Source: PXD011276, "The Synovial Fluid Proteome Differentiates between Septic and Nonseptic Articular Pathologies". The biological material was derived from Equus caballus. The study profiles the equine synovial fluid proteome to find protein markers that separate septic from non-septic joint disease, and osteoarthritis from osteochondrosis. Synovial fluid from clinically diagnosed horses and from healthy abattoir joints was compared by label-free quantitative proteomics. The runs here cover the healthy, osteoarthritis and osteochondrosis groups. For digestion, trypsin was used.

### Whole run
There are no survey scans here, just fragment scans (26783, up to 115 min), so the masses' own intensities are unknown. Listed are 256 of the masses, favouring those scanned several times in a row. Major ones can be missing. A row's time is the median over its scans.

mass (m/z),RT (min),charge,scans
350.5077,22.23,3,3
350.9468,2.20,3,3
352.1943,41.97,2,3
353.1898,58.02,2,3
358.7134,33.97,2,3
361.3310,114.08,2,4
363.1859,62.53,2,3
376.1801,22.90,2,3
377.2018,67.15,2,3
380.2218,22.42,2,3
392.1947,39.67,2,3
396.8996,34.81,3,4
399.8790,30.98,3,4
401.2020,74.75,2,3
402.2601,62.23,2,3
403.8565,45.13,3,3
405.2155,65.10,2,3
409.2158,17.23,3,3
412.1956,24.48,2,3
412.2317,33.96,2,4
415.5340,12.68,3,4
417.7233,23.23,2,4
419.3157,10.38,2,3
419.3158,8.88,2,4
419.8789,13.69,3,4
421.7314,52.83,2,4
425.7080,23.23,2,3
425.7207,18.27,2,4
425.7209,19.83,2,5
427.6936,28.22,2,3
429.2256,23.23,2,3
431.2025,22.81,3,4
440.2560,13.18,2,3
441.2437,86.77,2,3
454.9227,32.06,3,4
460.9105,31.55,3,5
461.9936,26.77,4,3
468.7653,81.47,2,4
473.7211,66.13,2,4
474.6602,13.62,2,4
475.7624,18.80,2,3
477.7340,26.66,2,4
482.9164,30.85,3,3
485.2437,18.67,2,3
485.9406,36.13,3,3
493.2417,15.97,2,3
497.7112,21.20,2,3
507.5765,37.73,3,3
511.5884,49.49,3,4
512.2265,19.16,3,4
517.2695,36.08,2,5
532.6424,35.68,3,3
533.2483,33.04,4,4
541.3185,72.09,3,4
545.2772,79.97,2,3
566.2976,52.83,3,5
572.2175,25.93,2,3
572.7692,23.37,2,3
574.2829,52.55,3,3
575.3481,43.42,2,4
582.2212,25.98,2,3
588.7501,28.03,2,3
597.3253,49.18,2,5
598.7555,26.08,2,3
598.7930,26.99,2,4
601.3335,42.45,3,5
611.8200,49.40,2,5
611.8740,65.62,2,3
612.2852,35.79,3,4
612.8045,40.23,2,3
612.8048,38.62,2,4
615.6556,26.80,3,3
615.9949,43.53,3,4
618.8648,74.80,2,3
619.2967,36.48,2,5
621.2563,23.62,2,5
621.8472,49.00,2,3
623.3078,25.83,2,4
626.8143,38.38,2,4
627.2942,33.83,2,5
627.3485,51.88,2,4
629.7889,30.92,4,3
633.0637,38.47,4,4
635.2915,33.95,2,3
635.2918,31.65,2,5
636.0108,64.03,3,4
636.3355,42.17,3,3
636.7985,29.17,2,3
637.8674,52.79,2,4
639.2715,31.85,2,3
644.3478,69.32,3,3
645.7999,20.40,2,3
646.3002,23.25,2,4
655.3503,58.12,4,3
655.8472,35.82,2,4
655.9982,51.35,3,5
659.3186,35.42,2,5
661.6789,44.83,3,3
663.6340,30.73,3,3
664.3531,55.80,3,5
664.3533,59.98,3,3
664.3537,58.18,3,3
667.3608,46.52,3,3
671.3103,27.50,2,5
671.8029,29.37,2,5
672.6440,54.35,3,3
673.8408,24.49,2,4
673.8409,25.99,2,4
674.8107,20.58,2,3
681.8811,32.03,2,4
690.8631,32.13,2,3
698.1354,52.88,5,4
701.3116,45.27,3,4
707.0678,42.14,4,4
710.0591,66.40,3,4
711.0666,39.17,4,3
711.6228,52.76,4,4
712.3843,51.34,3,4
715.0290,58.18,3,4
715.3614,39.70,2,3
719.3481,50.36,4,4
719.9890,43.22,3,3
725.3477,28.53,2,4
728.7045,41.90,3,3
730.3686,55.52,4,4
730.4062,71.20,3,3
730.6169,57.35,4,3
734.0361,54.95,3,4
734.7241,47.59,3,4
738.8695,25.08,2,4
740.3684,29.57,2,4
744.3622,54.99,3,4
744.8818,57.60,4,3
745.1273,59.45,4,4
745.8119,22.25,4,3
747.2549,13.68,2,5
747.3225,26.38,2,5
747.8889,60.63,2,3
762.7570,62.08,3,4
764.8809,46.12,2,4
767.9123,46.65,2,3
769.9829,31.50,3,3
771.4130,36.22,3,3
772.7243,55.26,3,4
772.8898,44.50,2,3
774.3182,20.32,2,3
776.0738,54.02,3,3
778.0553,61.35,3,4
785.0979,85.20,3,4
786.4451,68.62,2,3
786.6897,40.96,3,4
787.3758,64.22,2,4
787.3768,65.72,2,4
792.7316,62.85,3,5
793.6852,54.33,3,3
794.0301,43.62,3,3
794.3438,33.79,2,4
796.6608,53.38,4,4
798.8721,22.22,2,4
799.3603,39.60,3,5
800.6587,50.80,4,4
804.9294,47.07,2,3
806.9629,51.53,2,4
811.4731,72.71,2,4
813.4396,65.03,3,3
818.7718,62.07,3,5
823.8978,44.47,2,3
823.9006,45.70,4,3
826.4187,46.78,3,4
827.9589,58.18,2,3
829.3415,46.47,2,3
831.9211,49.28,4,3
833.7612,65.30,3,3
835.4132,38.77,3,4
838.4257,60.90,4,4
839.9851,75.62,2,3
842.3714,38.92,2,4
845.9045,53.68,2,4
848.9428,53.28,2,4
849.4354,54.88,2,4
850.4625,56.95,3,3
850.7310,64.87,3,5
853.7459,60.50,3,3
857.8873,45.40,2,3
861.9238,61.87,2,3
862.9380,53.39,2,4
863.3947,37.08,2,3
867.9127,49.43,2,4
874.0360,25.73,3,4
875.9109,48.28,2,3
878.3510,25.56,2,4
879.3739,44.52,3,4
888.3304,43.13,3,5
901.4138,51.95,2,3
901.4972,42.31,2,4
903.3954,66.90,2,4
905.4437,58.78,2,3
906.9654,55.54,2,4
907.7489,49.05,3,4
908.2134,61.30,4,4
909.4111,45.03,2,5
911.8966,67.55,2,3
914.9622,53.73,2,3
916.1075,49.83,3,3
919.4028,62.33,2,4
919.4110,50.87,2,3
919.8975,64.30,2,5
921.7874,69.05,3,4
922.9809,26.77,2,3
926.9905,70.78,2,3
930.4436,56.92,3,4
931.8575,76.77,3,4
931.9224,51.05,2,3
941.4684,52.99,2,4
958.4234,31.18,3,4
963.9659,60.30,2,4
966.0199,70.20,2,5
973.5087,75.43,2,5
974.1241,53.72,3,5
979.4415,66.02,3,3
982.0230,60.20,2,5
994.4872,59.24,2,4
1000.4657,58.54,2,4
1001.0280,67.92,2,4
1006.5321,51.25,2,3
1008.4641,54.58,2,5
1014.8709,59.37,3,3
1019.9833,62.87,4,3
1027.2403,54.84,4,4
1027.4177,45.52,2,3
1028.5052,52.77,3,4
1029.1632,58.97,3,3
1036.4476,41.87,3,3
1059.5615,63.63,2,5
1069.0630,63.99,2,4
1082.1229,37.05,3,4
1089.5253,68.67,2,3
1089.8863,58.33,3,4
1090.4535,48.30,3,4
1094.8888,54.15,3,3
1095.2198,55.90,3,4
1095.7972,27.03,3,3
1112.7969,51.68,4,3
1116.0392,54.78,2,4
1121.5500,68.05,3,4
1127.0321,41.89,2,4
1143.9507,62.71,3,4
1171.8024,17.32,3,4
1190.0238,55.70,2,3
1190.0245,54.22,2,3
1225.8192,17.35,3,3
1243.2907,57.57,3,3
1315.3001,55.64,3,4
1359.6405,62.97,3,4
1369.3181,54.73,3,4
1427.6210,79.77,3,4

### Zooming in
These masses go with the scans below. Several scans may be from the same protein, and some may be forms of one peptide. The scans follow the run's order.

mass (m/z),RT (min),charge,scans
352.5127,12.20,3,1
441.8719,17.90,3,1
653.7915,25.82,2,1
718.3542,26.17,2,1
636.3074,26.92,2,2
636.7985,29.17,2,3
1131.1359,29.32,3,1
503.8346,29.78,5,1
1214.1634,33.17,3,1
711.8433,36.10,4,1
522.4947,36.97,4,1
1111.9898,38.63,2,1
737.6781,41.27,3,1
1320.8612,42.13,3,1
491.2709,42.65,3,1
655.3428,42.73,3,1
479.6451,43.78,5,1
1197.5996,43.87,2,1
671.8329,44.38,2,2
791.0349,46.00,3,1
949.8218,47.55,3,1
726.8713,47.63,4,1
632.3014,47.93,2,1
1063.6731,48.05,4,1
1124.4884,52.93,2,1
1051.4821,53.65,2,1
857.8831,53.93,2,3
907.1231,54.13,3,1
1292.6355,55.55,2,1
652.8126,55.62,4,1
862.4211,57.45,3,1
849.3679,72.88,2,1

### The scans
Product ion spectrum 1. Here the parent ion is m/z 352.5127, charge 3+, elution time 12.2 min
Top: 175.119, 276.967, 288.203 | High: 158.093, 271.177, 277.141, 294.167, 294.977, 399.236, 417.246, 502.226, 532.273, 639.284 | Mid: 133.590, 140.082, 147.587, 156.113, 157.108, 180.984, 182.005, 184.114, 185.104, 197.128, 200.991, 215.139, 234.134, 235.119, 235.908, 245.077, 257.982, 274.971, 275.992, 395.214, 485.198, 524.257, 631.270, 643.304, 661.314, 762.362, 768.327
Proposed sequence: HRTEDEIR - very high, 99%
Peak labels: b2++ = 147.587 | y1-H2O = 157.108 | y1-NH3 = 158.093 | y1 = 175.119 | int. ED = 245.077 | y2-NH3 = 271.177 | b2-NH3 = 277.141 | y2 = 288.203 | b2 = 294.167 | b3 = 395.214 | y3-H2O = 399.236 | y3 = 417.246 | int. RTED = 502.226 | b4 = 524.257 | y4 = 532.273 | b5 = 639.284 | y5-H2O = 643.304 | y5 = 661.314 | y6 = 762.362 | b6 = 768.327

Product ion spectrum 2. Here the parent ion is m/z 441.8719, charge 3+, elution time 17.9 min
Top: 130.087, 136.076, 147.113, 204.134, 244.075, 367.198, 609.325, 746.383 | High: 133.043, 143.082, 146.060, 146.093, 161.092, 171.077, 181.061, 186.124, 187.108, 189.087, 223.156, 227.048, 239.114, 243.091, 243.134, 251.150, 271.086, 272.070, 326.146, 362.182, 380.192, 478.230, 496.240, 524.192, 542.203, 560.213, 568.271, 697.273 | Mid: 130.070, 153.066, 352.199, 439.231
Proposed sequence: QC(+57.02)TSTHLEYGK - very high, 99%
Peak labels: y1-NH3 = 130.087 | C(cam) immonium = 133.043 | Y immonium = 136.076 | y1 = 147.113 | int. TS-CO = 161.092 | int. TS-H2O = 171.077 | y2-H2O = 186.124 | y2-NH3 = 187.108 | int. TS = 189.087 | y2 = 204.134 | int. HL-CO = 223.156 | int. TH = 239.114 | int. LE = 243.134 | int. HL = 251.150 | b2-H2O = 271.086 | b2-NH3 = 272.070 | int. STH = 326.146 | int. THL = 352.199 | int. HLE-H2O = 362.182 | y3 = 367.198 | int. HLE = 380.192 | int. STHL = 439.231 | y4-H2O = 478.230 | y4 = 496.240 | b5-H2O = 560.213 | y5 = 609.325 | b6-H2O = 697.273 | y6 = 746.383

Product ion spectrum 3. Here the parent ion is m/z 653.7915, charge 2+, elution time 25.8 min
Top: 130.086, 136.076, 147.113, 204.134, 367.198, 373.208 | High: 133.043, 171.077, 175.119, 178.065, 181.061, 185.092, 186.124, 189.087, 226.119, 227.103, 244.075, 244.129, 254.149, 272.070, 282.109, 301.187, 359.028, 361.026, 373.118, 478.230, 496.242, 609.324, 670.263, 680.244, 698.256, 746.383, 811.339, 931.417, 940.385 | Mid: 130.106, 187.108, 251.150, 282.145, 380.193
Against scan 2, the neutral mass is about 17.03 Da lighter. Shared peaks include scan 2's y1, y2, y3, y4, y5 and y6.
Proposed sequence: (-17.03)-QC(+57.02)TSTHLEYGK - very high, 99%
Peak labels: y1-NH3 = 130.086 | C(cam) immonium = 133.043 | Y immonium = 136.076 | y1 = 147.113 | int. TS-H2O = 171.077 | y2-H2O = 186.124 | y2-NH3 = 187.108 | int. TS = 189.087 | y2 = 204.134 | a2 = 244.075 | int. HL = 251.150 | b2 = 272.070 | y3 = 367.198 | b3 = 373.118 | int. HLE = 380.193 | y4-H2O = 478.230 | y4 = 496.242 | y5 = 609.324 | a6 = 670.263 | b6-H2O = 680.244 | b6 = 698.256 | y6 = 746.383 | b7 = 811.339 | b8 = 940.385

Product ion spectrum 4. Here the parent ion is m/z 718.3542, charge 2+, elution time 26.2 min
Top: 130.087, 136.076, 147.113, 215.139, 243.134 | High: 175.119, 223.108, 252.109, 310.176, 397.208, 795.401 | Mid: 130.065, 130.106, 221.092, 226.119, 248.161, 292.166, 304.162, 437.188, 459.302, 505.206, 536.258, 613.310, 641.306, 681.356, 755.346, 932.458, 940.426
Proposed sequence: IEFNHNANVSYK - very high, 99%
Peak labels: y1-NH3 = 130.087 | Y immonium = 136.076 | y1 = 147.113 | a2 = 215.139 | b2 = 243.134 | int. NH = 252.109 | y2-H2O = 292.166 | y2 = 310.176 | y3 = 397.208 | int. NHNA = 437.188 | a5 = 613.310 | b5 = 641.306 | y6 = 681.356 | b6 = 755.346 | y7 = 795.401 | y8 = 932.458 | b8 = 940.426

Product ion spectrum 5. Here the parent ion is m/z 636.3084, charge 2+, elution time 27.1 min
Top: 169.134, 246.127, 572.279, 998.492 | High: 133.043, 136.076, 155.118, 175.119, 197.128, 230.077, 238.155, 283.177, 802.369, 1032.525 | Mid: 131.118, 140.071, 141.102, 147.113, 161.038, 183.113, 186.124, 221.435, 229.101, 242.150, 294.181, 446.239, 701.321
Proposed sequence: C(+57.02)LPVTEPENGR - very high, 99%
Peak labels: a1 = 133.043 | int. PV-CO = 169.134 | y1 = 175.119 | int. PV = 197.128 | a2 = 246.127 | y5 = 572.279 | y6 = 701.321 | y7 = 802.369 | y9 = 998.492

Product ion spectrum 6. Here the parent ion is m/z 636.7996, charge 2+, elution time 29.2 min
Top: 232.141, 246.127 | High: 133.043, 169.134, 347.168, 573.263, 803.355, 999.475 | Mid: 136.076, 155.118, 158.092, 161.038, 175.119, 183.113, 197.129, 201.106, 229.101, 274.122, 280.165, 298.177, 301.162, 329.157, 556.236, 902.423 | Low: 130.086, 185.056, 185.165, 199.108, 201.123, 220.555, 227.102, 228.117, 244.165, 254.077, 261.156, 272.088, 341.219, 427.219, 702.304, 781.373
Against scan 5, this peptide measures about 0.98 Da heavier. Shared peaks include that scan's y1. Moved by the same mass: scan 5's y5 to 573.263, y6 to 702.304, y7 to 803.355, y9 to 999.475.
Proposed sequence: C(+57.02)LPVTEPEN(+0.98)GR - very high, 99%
Peak labels: a1 = 133.043 | y1-NH3 = 158.092 | int. PV-CO = 169.134 | y1 = 175.119 | int. VT-H2O = 183.113 | int. PV = 197.129 | int. EP-CO = 199.108 | int. VT = 201.123 | int. EP = 227.102 | y2 = 232.141 | a2 = 246.127 | b2 = 274.122 | int. PVT-H2O = 280.165 | int. PVT = 298.177 | y3-H2O = 329.157 | y3 = 347.168 | int. PVTE = 427.219 | y5-NH3 = 556.236 | y5 = 573.263 | y6 = 702.304 | y7 = 803.355 | y8 = 902.423 | y9 = 999.475

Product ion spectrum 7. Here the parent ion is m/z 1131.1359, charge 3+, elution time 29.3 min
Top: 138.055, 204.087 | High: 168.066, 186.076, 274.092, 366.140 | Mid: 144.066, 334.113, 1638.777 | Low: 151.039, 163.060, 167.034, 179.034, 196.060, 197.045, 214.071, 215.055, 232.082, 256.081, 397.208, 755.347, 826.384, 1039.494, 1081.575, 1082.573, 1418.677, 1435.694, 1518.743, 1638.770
Proposed sequence: IEFNHNANVSYK with an N-glycan of about 1956 Da, composition not settled - high, 90%
Peak labels: HexNAc fragment = 138.055 | HexNAc fragment = 144.066 | HexNAc-2H2O = 168.066 | HexNAc-H2O = 186.076 | HexNAc = 204.087 | HexHexNAc = 366.140 | y3 = 397.208 | b6 = 755.347 | b7 = 826.384 | b9 = 1039.494 | Y0 = 1435.694 | Y1 = 1638.777

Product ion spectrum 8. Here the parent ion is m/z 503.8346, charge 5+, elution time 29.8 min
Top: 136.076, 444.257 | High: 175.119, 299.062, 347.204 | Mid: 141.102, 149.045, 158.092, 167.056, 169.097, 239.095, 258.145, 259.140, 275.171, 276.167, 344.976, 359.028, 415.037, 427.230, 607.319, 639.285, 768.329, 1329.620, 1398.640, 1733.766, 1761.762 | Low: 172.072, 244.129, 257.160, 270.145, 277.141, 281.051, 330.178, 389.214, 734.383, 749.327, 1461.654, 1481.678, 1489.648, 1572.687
Compared with scan 1, this peptide measures about 1459.62 Da heavier. Shared peaks include scan 1's b5, b6 and y1.
Proposed sequence: HRTEDEIRYEC(+57.02)TNGFYPATR - very high, 99%
Peak labels: Y immonium = 136.076 | int. PA-CO = 141.102 | y1-NH3 = 158.092 | int. PA = 169.097 | int. NG = 172.072 | y1 = 175.119 | y2-NH3 = 259.140 | int. PAT = 270.145 | y2 = 276.167 | b2-NH3 = 277.141 | y3-NH3 = 330.178 | y3 = 347.204 | y4-NH3 = 427.230 | y4 = 444.257 | y5 = 607.319 | b5 = 639.285 | b6 = 768.329 | b10 = 1329.620 | a11 = 1461.654 | b11 = 1489.648 | b12-H2O = 1572.687 | a14 = 1733.766 | b14 = 1761.762

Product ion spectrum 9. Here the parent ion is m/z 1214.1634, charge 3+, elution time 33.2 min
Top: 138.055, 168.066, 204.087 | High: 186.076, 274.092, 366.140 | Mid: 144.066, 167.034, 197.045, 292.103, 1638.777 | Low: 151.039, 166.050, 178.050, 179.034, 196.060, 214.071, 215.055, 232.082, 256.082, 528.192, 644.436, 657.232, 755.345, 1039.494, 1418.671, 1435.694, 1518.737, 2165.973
Proposed sequence: unassigned

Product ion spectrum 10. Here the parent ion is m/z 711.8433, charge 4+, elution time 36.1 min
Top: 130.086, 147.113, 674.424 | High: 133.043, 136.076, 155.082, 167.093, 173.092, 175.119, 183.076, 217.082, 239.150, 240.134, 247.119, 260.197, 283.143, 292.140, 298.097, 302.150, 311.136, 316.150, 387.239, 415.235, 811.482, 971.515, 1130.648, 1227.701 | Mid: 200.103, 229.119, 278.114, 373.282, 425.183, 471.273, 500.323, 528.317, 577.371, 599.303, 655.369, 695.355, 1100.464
Proposed sequence: EAQKQEYGHSEVVEC(+57.02)VC(+57.02)HPGFLLK - high, 90%
Peak labels: y1-NH3 = 130.086 | C(cam) immonium = 133.043 | Y immonium = 136.076 | y1 = 147.113 | int. PG = 155.082 | a2 = 173.092 | b2-H2O = 183.076 | int. AQ = 200.103 | int. SE = 217.082 | int. EV = 229.119 | y2 = 260.197 | int. HPG = 292.140 | int. C(+57.02)H = 298.097 | int. PGF = 302.150 | b3-H2O = 311.136 | int. SEV = 316.150 | y3 = 373.282 | int. PGFL = 415.235 | int. PGFLL = 528.317 | y5 = 577.371 | y6 = 674.424 | y7 = 811.482 | y8 = 971.515

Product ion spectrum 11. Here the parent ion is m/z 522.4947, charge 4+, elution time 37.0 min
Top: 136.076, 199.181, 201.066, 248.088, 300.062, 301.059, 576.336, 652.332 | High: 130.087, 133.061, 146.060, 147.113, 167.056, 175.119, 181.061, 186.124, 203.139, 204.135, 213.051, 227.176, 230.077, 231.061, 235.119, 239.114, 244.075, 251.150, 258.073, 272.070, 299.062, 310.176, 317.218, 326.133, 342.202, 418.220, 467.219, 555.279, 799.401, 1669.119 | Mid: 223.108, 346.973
Proposed sequence: (-17.03)-QC(+57.02)TSTHLEYGKFPHWGR - high, 90%
Peak labels: Y immonium = 136.076 | y1 = 175.119 | a2 = 244.075 | b2 = 272.070 | y3 = 418.220 | y4 = 555.279 | y5 = 652.332 | y6 = 799.401

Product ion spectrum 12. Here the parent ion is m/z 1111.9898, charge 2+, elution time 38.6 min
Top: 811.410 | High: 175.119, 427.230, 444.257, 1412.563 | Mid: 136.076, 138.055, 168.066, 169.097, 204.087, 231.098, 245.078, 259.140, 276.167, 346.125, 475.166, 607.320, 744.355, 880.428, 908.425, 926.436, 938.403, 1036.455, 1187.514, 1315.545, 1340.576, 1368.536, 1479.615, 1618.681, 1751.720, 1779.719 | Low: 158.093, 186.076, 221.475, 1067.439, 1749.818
Compared with scan 8, the neutral mass is about 292.17 Da lighter. The peaks in common include that scan's y1, y2, y4 and y5.
Proposed sequence: TEDEIRYEC(+57.02)TN(+0.98)GFYPATR - very high, 99%
Peak labels: Y immonium = 136.076 | y1-NH3 = 158.093 | int. PA = 169.097 | y1 = 175.119 | b2 = 231.098 | int. ED = 245.078 | y2-NH3 = 259.140 | y2 = 276.167 | b3 = 346.125 | y4-NH3 = 427.230 | y4 = 444.257 | b4 = 475.166 | y5 = 607.320 | b6 = 744.355 | y7 = 811.410 | y8-H2O = 908.425 | y8 = 926.436 | b8 = 1036.455 | y10 = 1187.514 | b11 = 1412.563 | y12 = 1479.615 | a14 = 1751.720 | b14 = 1779.719

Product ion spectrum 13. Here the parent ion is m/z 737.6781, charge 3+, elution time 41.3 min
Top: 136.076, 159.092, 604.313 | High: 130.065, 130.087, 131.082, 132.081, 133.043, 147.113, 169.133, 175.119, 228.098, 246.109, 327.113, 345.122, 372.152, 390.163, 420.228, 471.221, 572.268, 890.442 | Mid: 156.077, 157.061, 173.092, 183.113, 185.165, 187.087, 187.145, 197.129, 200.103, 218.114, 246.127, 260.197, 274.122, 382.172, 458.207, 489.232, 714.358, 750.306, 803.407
Proposed sequence: (+57.02)-TSGSVTC(+57.02)LQSGWSAQPSC(+57.02)IK - moderate, 70% / anything else - very low, 30%
Peak labels: y1-NH3 = 130.087 | a1 = 131.082 | C(cam) immonium = 133.043 | y1 = 147.113 | W immonium = 159.092 | int. AQ = 200.103 | a2 = 218.114 | b2-H2O = 228.098 | b2 = 246.109 | int. C(+57.02)L-CO = 246.127 | y2 = 260.197 | int. C(+57.02)L = 274.122 | int. PSC(+57.02)-H2O = 327.113 | int. PSC(+57.02) = 345.122 | b4-H2O = 372.152 | b4 = 390.163 | y3 = 420.228 | int. PSC(+57.02)I = 458.207 | b5-H2O = 471.221 | b5 = 489.232 | b6-H2O = 572.268 | y5 = 604.313 | y6-H2O = 714.358 | b7 = 750.306 | y7 = 803.407 | y8 = 890.442

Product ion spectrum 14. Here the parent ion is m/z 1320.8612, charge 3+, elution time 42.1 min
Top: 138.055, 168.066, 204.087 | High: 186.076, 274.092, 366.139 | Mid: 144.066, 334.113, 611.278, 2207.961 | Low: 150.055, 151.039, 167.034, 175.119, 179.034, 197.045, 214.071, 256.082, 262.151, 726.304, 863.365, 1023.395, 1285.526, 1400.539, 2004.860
Proposed sequence: LNYTLDYVC(+57.02)HDGYESR with an N-glycan of about 1956 Da, composition not settled - high, 90%
Peak labels: HexNAc fragment = 138.055 | HexNAc fragment = 144.066 | HexNAc-2H2O = 168.066 | y1 = 175.119 | HexNAc-H2O = 186.076 | HexNAc = 204.087 | y2 = 262.151 | HexHexNAc = 366.139 | y5 = 611.278 | y6 = 726.304 | y7 = 863.365 | y8 = 1023.395 | y10 = 1285.526 | Y0 = 2004.860 | Y1 = 2207.961

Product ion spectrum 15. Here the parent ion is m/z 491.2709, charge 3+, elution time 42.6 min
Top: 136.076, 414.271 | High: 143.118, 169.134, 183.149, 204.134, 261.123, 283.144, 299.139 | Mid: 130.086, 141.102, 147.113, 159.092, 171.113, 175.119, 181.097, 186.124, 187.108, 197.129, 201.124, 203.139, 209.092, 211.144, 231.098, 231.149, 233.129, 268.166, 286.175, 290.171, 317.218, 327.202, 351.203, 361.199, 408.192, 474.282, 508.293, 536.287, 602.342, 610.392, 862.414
Proposed sequence: YYKPYFPVPIGK - high, 90%
Peak labels: y1-NH3 = 130.086 | Y immonium = 136.076 | int. IG-CO = 143.118 | y1 = 147.113 | int. PV-CO = 169.134 | int. IG = 171.113 | int. PI-CO = 183.149 | y2-H2O = 186.124 | y2-NH3 = 187.108 | int. PV = 197.129 | y2 = 204.134 | int. PI = 211.144 | int. PY-CO = 233.129 | int. PY = 261.123 | int. PIG = 268.166 | a2 = 299.139 | y3 = 317.218 | int. PYF = 408.192 | y4 = 414.271 | int. KPYF = 536.287 | y6 = 610.392 | b6 = 862.414

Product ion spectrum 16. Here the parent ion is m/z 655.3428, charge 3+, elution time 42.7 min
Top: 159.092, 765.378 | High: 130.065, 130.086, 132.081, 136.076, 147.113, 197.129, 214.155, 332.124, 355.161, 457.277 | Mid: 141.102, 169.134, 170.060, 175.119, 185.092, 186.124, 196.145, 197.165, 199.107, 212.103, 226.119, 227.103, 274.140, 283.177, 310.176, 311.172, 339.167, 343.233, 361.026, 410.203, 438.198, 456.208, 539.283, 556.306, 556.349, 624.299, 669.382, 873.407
Proposed sequence: (+57.02)-KQIEILSGSWPEQTYK - very low, 30% / K(+57.02)QIEILSGSWPEQTYK - very low, 5% / anything else - moderate, 65%
Too few site-determining ions to place the modification firmly.
Peak labels, taking the likeliest candidate: y1-NH3 = 130.086 | Y immonium = 136.076 | y1 = 147.113 | W immonium = 159.092 | b1 = 186.124 | int. PE-CO = 199.107 | int. PE = 227.103 | y2 = 310.176 | int. PEQ = 355.161 | int. PEQT = 456.208 | y4 = 539.283 | b4 = 556.306 | y6 = 765.378

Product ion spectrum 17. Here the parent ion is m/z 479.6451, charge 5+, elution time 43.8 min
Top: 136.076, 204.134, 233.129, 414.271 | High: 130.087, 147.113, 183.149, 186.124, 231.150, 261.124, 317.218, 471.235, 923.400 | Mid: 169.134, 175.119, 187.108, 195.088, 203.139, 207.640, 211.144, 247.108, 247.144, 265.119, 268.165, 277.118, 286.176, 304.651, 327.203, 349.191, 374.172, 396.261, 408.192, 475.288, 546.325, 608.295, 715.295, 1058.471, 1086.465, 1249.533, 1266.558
Against scan 15, the neutral mass is about 922.40 Da heavier. Shared peaks include scan 15's y1, y2, y3 and y4.
Proposed sequence: HGYLHAEDYYKPYFPVPIGK - very high, 99%
Peak labels: y1-NH3 = 130.087 | Y immonium = 136.076 | y1 = 147.113 | int. PI-CO = 183.149 | y2-H2O = 186.124 | y2-NH3 = 187.108 | b2 = 195.088 | y2 = 204.134 | y4++ = 207.640 | int. PI = 211.144 | int. PY-CO = 233.129 | int. PY = 261.124 | int. PIG = 268.165 | b5++ = 304.651 | y3 = 317.218 | y4-H2O = 396.261 | int. PYF = 408.192 | y4 = 414.271 | b4 = 471.235 | b5 = 608.295 | b8 = 923.400 | a9 = 1058.471 | b9 = 1086.465 | b10 = 1249.533

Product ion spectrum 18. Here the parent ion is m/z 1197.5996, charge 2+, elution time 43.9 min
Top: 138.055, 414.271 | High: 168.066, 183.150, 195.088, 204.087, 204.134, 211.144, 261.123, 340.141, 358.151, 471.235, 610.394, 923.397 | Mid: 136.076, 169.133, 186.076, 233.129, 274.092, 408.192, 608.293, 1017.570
The same neutral mass as scan 17, in a different charge state and at about the same time. Shared peaks include that scan's b2, b4, b5, b8, y2 and y4.
Proposed sequence: HGYLHAEDYYKPYFPVPIGK - high, 90%
Peak labels: Y immonium = 136.076 | int. PI-CO = 183.150 | b2 = 195.088 | y2 = 204.134 | int. PI = 211.144 | int. PY-CO = 233.129 | int. PY = 261.123 | b3-H2O = 340.141 | b3 = 358.151 | int. PYF = 408.192 | y4 = 414.271 | b4 = 471.235 | b5 = 608.293 | y6 = 610.394 | b8 = 923.397 | y9 = 1017.570

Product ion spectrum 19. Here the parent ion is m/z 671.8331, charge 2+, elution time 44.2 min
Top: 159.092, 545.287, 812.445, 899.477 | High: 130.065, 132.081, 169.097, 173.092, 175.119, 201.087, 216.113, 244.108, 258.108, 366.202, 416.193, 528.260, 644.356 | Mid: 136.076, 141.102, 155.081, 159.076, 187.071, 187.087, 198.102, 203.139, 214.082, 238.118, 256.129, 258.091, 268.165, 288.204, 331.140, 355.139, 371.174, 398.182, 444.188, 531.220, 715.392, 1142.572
Proposed sequence: AEGWSPAVPC(+57.02)LR - very high, 99%
Peak labels: int. PA-CO = 141.102 | int. EG-CO = 159.076 | W immonium = 159.092 | int. PA = 169.097 | a2 = 173.092 | y1 = 175.119 | int. EG = 187.071 | b2 = 201.087 | int. GW-CO = 216.113 | int. SPA-H2O = 238.118 | int. GW = 244.108 | int. SPA = 256.129 | int. PC(+57.02) = 258.091 | b3 = 258.108 | int. PAV = 268.165 | y2 = 288.204 | int. GWS = 331.140 | int. WSP = 371.174 | a4 = 416.193 | b4 = 444.188 | y4-NH3 = 528.260 | b5 = 531.220 | y4 = 545.287 | y5 = 644.356 | y6 = 715.392 | y7 = 812.445 | y8 = 899.477 | y10 = 1142.572

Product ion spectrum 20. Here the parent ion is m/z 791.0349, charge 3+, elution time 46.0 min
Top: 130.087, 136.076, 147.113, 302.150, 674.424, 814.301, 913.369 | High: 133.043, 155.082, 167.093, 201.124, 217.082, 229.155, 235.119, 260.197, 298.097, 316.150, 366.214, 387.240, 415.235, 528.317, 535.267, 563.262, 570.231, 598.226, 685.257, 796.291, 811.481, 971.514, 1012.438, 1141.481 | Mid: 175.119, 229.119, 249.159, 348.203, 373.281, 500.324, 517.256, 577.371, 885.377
Compared with scan 10, this peptide measures about 473.26 Da lighter. Recurring here: scan 10's y1, y2, y3, y5, y6, y7 and y8.
Proposed sequence: (-17.03)-QEYGHSEVVEC(+57.02)VC(+57.02)HPGFLLK - very high, 99%
Peak labels: y1-NH3 = 130.087 | C(cam) immonium = 133.043 | Y immonium = 136.076 | y1 = 147.113 | int. PG = 155.082 | int. EV-CO = 201.124 | int. SE = 217.082 | int. EV = 229.119 | int. HP = 235.119 | y2 = 260.197 | int. C(+57.02)H = 298.097 | int. PGF = 302.150 | int. SEV = 316.150 | y3 = 373.281 | int. PGFL = 415.235 | int. PGFLL = 528.317 | a5 = 570.231 | y5 = 577.371 | b5 = 598.226 | y6 = 674.424 | b6 = 685.257 | b7-H2O = 796.291 | y7 = 811.481 | b7 = 814.301 | a8 = 885.377 | b8 = 913.369 | y8 = 971.514 | b9 = 1012.438 | b10 = 1141.481

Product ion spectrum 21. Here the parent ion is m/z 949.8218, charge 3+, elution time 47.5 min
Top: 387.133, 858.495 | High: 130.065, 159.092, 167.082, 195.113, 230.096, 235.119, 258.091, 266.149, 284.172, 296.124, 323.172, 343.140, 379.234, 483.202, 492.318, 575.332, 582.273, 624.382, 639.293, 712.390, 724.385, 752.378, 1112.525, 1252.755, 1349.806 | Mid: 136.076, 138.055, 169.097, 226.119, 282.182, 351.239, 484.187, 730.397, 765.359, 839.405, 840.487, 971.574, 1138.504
Proposed sequence: WSSPPQC(+57.02)VGIPC(+57.02)EPPALIPHGVLAHK - high, 90%
Peak labels: W immonium = 159.092 | int. PPA = 266.149 | int. PAL = 282.182 | y2 = 284.172 | int. PPQ = 323.172 | b3-H2O = 343.140 | int. PPAL = 379.234 | int. PC(+57.02)E = 387.133 | int. PPQC(+57.02) = 483.202 | int. PC(+57.02)EP = 484.187 | int. PPALI = 492.318 | int. PHGVLA = 575.332 | int. PPQC(+57.02)V = 582.273 | y6 = 624.382 | int. PPQC(+57.02)VG = 639.293 | y8 = 858.495 | y9 = 971.574 | b10 = 1112.525 | y12 = 1252.755 | y13 = 1349.806

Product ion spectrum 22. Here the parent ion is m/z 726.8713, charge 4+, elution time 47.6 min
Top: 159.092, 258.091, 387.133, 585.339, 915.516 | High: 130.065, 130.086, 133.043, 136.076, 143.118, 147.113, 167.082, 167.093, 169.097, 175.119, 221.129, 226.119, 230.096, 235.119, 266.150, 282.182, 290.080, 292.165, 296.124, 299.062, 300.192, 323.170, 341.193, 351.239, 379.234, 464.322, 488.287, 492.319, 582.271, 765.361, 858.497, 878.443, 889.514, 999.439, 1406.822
Proposed sequence: WSSPPQC(+57.02)VGIPC(+57.02)EPPALIPHGVLAH(+57.02)K - very low, 35% / anything else - moderate, 65%
Peak labels: y1-NH3 = 130.086 | C(cam) immonium = 133.043 | y1 = 147.113 | W immonium = 159.092 | int. PPA = 266.150 | int. PAL = 282.182 | int. PPQ = 323.170 | y2 = 341.193 | int. PPAL = 379.234 | int. PC(+57.02)E = 387.133 | int. PPALI = 492.319 | int. PPQC(+57.02)V = 582.271 | y8 = 915.516 | b9 = 999.439 | y13 = 1406.822

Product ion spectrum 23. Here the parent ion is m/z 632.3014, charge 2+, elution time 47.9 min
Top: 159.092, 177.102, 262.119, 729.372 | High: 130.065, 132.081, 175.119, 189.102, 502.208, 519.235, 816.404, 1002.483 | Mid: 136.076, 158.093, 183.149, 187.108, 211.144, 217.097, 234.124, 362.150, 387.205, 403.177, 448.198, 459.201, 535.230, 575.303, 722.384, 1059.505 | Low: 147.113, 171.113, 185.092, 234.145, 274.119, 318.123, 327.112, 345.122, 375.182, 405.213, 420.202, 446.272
Proposed sequence: (+57.02)-FGWSPIPSC(+57.02)R - high, 85% / anything else - very low, 15%
Peak labels: y1-NH3 = 158.093 | W immonium = 159.092 | y1 = 175.119 | a1 = 177.102 | int. PI-CO = 183.149 | int. SP = 185.092 | int. PI = 211.144 | a2 = 234.124 | b2 = 262.119 | int. WS = 274.119 | y2-NH3 = 318.123 | int. PSC(+57.02)-H2O = 327.112 | int. PSC(+57.02) = 345.122 | a3 = 420.202 | b3 = 448.198 | y4-NH3 = 502.208 | y4 = 519.235 | b4 = 535.230 | y6 = 729.372 | y7 = 816.404 | y8 = 1002.483 | y9 = 1059.505

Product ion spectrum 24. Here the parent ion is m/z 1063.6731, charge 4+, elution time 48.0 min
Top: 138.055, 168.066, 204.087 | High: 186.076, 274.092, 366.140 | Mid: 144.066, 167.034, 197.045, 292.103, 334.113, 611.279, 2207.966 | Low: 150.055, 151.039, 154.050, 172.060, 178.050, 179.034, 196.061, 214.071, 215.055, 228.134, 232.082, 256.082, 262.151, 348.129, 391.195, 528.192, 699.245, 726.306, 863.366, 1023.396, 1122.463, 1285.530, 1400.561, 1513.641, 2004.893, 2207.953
Proposed sequence: LN(+2245.80)YTLDYVC(+57.02)HDGYESR as its M+1 isotope - high, 90%
Peak labels: HexNAc fragment = 138.055 | HexNAc fragment = 144.066 | HexNAc-2H2O = 168.066 | HexNAc-H2O = 186.076 | HexNAc = 204.087 | b2 = 228.134 | y2 = 262.151 | NeuAc-H2O = 274.092 | NeuAc = 292.103 | HexHexNAc = 366.140 | b3 = 391.195 | Hex2HexNAc = 528.192 | y5 = 611.279 | y6 = 726.306 | y7 = 863.366 | y8 = 1023.396 | y9 = 1122.463 | y10 = 1285.530 | y11 = 1400.561 | y12 = 1513.641 | Y0 = 2004.893 | Y1 = 2207.953

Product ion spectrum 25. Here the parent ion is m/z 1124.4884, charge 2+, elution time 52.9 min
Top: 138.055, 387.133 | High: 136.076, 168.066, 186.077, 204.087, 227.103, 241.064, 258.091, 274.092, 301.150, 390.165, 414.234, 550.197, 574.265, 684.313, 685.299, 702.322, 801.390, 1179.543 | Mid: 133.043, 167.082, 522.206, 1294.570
Proposed sequence: C(+57.02)PEYYQLDGSSFVQC(+57.02)IN(-17.03)GK - moderate, 75% / anything else - very low, 25%
Peak labels: a1 = 133.043 | Y immonium = 136.076 | int. PE = 227.103 | b2 = 258.091 | y3 = 301.150 | b3 = 387.133 | int. PEY = 390.165 | y4 = 414.234 | b4 = 550.197 | y5 = 574.265 | y6-NH3 = 685.299 | y6 = 702.322 | y7 = 801.390 | y11 = 1179.543 | y12 = 1294.570

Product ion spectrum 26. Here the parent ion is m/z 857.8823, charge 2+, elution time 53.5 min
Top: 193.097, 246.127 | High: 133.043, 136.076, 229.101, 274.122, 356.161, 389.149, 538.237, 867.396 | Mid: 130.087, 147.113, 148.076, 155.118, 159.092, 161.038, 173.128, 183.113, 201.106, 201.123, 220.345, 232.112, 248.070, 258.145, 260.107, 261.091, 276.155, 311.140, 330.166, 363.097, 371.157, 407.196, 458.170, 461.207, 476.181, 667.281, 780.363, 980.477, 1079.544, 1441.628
Proposed sequence: C(+57.02)LDSC(+57.02)VISLEMMEK - very high, 99%
Peak labels: y1-NH3 = 130.087 | a1 = 133.043 | y1 = 147.113 | int. IS-CO = 173.128 | int. IS-H2O = 183.113 | int. IS = 201.123 | int. C(+57.02)V-CO = 232.112 | a2 = 246.127 | int. SC(+57.02) = 248.070 | y2-H2O = 258.145 | int. C(+57.02)V = 260.107 | int. EM = 261.091 | b2 = 274.122 | y2 = 276.155 | int. SLE = 330.166 | int. DSC(+57.02) = 363.097 | b3 = 389.149 | y3 = 407.196 | b4-H2O = 458.170 | int. SLEM = 461.207 | b4 = 476.181 | y4 = 538.237 | y5 = 667.281 | y6 = 780.363 | y7 = 867.396 | y8 = 980.477 | y9 = 1079.544 | y12 = 1441.628

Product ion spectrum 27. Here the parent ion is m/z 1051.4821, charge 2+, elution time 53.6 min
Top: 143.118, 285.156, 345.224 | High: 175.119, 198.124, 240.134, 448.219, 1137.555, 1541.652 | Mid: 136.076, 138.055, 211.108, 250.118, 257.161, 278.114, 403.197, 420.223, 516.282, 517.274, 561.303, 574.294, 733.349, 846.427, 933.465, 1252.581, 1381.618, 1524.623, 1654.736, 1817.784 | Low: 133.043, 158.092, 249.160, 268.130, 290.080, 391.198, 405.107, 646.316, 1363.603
Proposed sequence: (+57.02)-LNYIC(+57.02)EDGFSLSEGDGIR - moderate, 70% / anything else - very low, 30%
Peak labels: C(cam) immonium = 133.043 | Y immonium = 136.076 | a1 = 143.118 | y1-NH3 = 158.092 | y1 = 175.119 | int. NY-CO = 250.118 | a2 = 257.161 | b2-NH3 = 268.130 | int. NY = 278.114 | b2 = 285.156 | int. C(+57.02)E = 290.080 | y3 = 345.224 | int. NYI = 391.198 | int. C(+57.02)ED = 405.107 | a3 = 420.223 | b3 = 448.219 | y5 = 517.274 | b4 = 561.303 | y6 = 646.316 | y7 = 733.349 | y8 = 846.427 | y9 = 933.465 | y11 = 1137.555 | y12 = 1252.581 | y13-H2O = 1363.603 | y13 = 1381.618 | y14-NH3 = 1524.623 | y14 = 1541.652 | y15 = 1654.736

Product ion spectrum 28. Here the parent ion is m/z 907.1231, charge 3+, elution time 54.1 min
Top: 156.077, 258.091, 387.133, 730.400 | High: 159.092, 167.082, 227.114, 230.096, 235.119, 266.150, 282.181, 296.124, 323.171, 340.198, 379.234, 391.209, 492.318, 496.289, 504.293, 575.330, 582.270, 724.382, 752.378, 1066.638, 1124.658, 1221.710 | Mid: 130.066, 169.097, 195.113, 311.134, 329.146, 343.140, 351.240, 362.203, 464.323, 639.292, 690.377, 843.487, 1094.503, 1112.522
Against scan 21, the neutral mass is about 128.10 Da lighter. Shared peaks include that scan's b10. Moved by the same mass: that scan's y2 to 156.077 (y1 here), y6 to 496.289 (y5 here), y8 to 730.400 (y7 here), y9 to 843.487 (y8 here), y12 to 1124.658 (y11 here).
Proposed sequence: WSSPPQC(+57.02)VGIPC(+57.02)EPPALIPHGVLAH - high, 90%
Peak labels: y1 = 156.077 | W immonium = 159.092 | y2 = 227.114 | int. PPA = 266.150 | int. PAL = 282.181 | int. PPQ = 323.171 | y3 = 340.198 | b3-H2O = 343.140 | int. PPAL = 379.234 | int. PC(+57.02)E = 387.133 | int. PHGV = 391.209 | int. PPALI = 492.318 | y5 = 496.289 | int. PHGVL = 504.293 | int. PHGVLA = 575.330 | int. PPQC(+57.02)V = 582.270 | int. PPQC(+57.02)VG = 639.292 | y7 = 730.400 | y8 = 843.487 | b10-H2O = 1094.503 | b10 = 1112.522 | y11 = 1124.658 | y12 = 1221.710

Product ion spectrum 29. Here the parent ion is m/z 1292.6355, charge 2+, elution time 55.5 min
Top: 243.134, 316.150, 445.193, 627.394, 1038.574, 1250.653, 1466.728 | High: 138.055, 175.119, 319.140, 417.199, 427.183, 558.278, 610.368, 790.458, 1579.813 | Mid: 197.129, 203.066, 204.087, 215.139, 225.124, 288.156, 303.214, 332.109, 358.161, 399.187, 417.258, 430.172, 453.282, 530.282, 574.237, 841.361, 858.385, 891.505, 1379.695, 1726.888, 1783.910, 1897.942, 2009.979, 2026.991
Proposed sequence: SDIEIENGFISEPDFTYPLNKR - very high, 99%
Peak labels: y1 = 175.119 | b2 = 203.066 | int. IE-CO = 215.139 | int. IE-H2O = 225.124 | int. IE = 243.134 | a3 = 288.156 | y2 = 303.214 | b3 = 316.150 | int. NGF = 319.140 | int. DIE = 358.161 | a4 = 417.199 | y3 = 417.258 | b4-H2O = 427.183 | b4 = 445.193 | int. PLNK = 453.282 | a5 = 530.282 | b5 = 558.278 | y5-NH3 = 610.368 | y5 = 627.394 | y6 = 790.458 | b8-NH3 = 841.361 | b8 = 858.385 | y7 = 891.505 | y8 = 1038.574 | y10 = 1250.653 | y11 = 1379.695 | y12 = 1466.728 | y13 = 1579.813 | y14 = 1726.888 | y15 = 1783.910 | y16 = 1897.942 | y17-NH3 = 2009.979 | y17 = 2026.991

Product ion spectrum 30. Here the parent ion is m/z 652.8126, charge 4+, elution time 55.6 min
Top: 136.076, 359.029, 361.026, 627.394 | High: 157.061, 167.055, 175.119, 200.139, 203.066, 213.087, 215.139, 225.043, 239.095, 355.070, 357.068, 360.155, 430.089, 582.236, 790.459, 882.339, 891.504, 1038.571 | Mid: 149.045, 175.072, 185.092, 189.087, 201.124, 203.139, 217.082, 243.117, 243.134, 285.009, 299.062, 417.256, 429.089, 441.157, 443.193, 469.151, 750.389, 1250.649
Relative to scan 29, this peptide measures about 23.96 Da heavier. The peaks in common include scan 29's b2, y1, y3, y5, y6, y7, y8 and y10. Moved by the same mass: that scan's b4 to 469.151, b5 to 582.236, b8 to 882.339.
Proposed sequence: SDIEIENGFISEPDFTYPLNKR with an aluminium ion in place of three protons (+23.958 Da) (unlocalised) - high, 90%
Peak labels: Y immonium = 136.076 | a2 = 175.072 | y1 = 175.119 | b2 = 203.066 | int. PDF = 360.155 | y3 = 417.256 | a4 = 441.157 | b4 = 469.151 | b5 = 582.236 | y5 = 627.394 | y6 = 790.459 | b8 = 882.339 | y7 = 891.504 | y8 = 1038.571 | y10 = 1250.649

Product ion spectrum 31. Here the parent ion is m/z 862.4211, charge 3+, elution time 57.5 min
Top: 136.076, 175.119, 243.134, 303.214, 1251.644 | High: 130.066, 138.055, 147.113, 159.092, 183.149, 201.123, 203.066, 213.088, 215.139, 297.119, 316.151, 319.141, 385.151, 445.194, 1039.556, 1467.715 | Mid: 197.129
Relative to scan 29, the neutral mass is about 0.99 Da heavier. Recurring here: that scan's b2, b3, b4, y1 and y2. Shifted by that mass: that scan's y8 to 1039.556, y10 to 1251.644, y12 to 1467.715.
Proposed sequence: SDIEIENGFISEPDFTYPLN(+0.98)KR - high, 90%
Peak labels: Y immonium = 136.076 | y1 = 175.119 | int. IS = 201.123 | b2 = 203.066 | int. PD = 213.088 | int. IE-CO = 215.139 | int. IE = 243.134 | y2 = 303.214 | b3 = 316.151 | int. NGF = 319.141 | b4 = 445.194 | y8 = 1039.556 | y10 = 1251.644 | y12 = 1467.715

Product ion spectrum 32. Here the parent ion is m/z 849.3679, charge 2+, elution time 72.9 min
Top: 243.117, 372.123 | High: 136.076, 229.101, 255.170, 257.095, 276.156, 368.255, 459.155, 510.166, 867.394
Proposed sequence: C(+39.99)LDSC(+57.02)VISLEMMEK - low, 40% / anything else - low, 60%
Peak labels: a2 = 229.101 | b2 = 257.095 | y2 = 276.156 | b3 = 372.123 | b4 = 459.155 | y7 = 867.394

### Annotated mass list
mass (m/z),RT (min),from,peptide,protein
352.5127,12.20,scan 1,HRTEDEIR,CFH
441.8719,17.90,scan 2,QC(+57.02)TSTHLEYGK,CFH
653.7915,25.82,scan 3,(-17.03)-QC(+57.02)TSTHLEYGK,CFH
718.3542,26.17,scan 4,IEFNHNANVSYK,CFH
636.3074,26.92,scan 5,C(+57.02)LPVTEPENGR,CFH
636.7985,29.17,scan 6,C(+57.02)LPVTEPEN(+0.98)GR,CFH
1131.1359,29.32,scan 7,IEFNHNANVSYK plus an N-glycan near 1956 Da; its composition is open,CFH
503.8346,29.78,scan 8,HRTEDEIRYEC(+57.02)TNGFYPATR,CFH
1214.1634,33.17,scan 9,not assigned,-
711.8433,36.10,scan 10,EAQKQEYGHSEVVEC(+57.02)VC(+57.02)HPGFLLK,CFH
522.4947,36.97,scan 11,(-17.03)-QC(+57.02)TSTHLEYGKFPHWGR,CFH
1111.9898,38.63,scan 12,TEDEIRYEC(+57.02)TN(+0.98)GFYPATR,CFH
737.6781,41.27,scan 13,(+57.02)-TSGSVTC(+57.02)LQSGWSAQPSC(+57.02)IK (uncertain),"CFH, if the peptide is right"
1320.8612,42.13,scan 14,LNYTLDYVC(+57.02)HDGYESR plus an N-glycan near 1956 Da; its composition is open,CFH
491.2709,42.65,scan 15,YYKPYFPVPIGK,CFH
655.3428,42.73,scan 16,(+57.02)-KQIEILSGSWPEQTYK (only a guess),"CFH, if the peptide is right"
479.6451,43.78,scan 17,HGYLHAEDYYKPYFPVPIGK,CFH
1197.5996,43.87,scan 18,HGYLHAEDYYKPYFPVPIGK,CFH
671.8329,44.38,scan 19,AEGWSPAVPC(+57.02)LR,CFH
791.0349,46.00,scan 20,(-17.03)-QEYGHSEVVEC(+57.02)VC(+57.02)HPGFLLK,CFH
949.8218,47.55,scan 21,WSSPPQC(+57.02)VGIPC(+57.02)EPPALIPHGVLAHK,CFH
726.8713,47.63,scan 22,WSSPPQC(+57.02)VGIPC(+57.02)EPPALIPHGVLAH(+57.02)K (only a guess),"CFH, if the peptide is right"
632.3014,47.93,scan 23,(+57.02)-FGWSPIPSC(+57.02)R,CFH
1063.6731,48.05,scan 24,LN(+2245.80)YTLDYVC(+57.02)HDGYESR as its M+1 isotope,CFH
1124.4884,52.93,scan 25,C(+57.02)PEYYQLDGSSFVQC(+57.02)IN(-17.03)GK (uncertain),"CFH, if the peptide is right"
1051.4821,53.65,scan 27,(+57.02)-LNYIC(+57.02)EDGFSLSEGDGIR (uncertain),"CFH, if the peptide is right"
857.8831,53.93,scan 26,C(+57.02)LDSC(+57.02)VISLEMMEK,a variant or close relative of CFH
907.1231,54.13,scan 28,WSSPPQC(+57.02)VGIPC(+57.02)EPPALIPHGVLAH,CFH
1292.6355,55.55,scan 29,SDIEIENGFISEPDFTYPLNKR,CFH
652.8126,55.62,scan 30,"SDIEIENGFISEPDFTYPLNKR plus an aluminium ion in place of three protons (+23.958 Da), site not determined",CFH
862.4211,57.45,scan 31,SDIEIENGFISEPDFTYPLN(+0.98)KR,CFH
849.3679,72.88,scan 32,C(+39.99)LDSC(+57.02)VISLEMMEK (only a guess),"a variant or close relative of CFH, if the peptide is right"

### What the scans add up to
- Scans 1, 2, 3, 4, 5, 6, 7, 8, 10, 11, 12, 14, 15, 17, 18, 19, 20, 21, 23, 24, 26, 28, 29, 30 and 31: 18 peptides of Complement factor H (CFH, F7E3H8) or of its close relatives. Scans 13, 16, 22, 25, 27 and 32 may belong here too.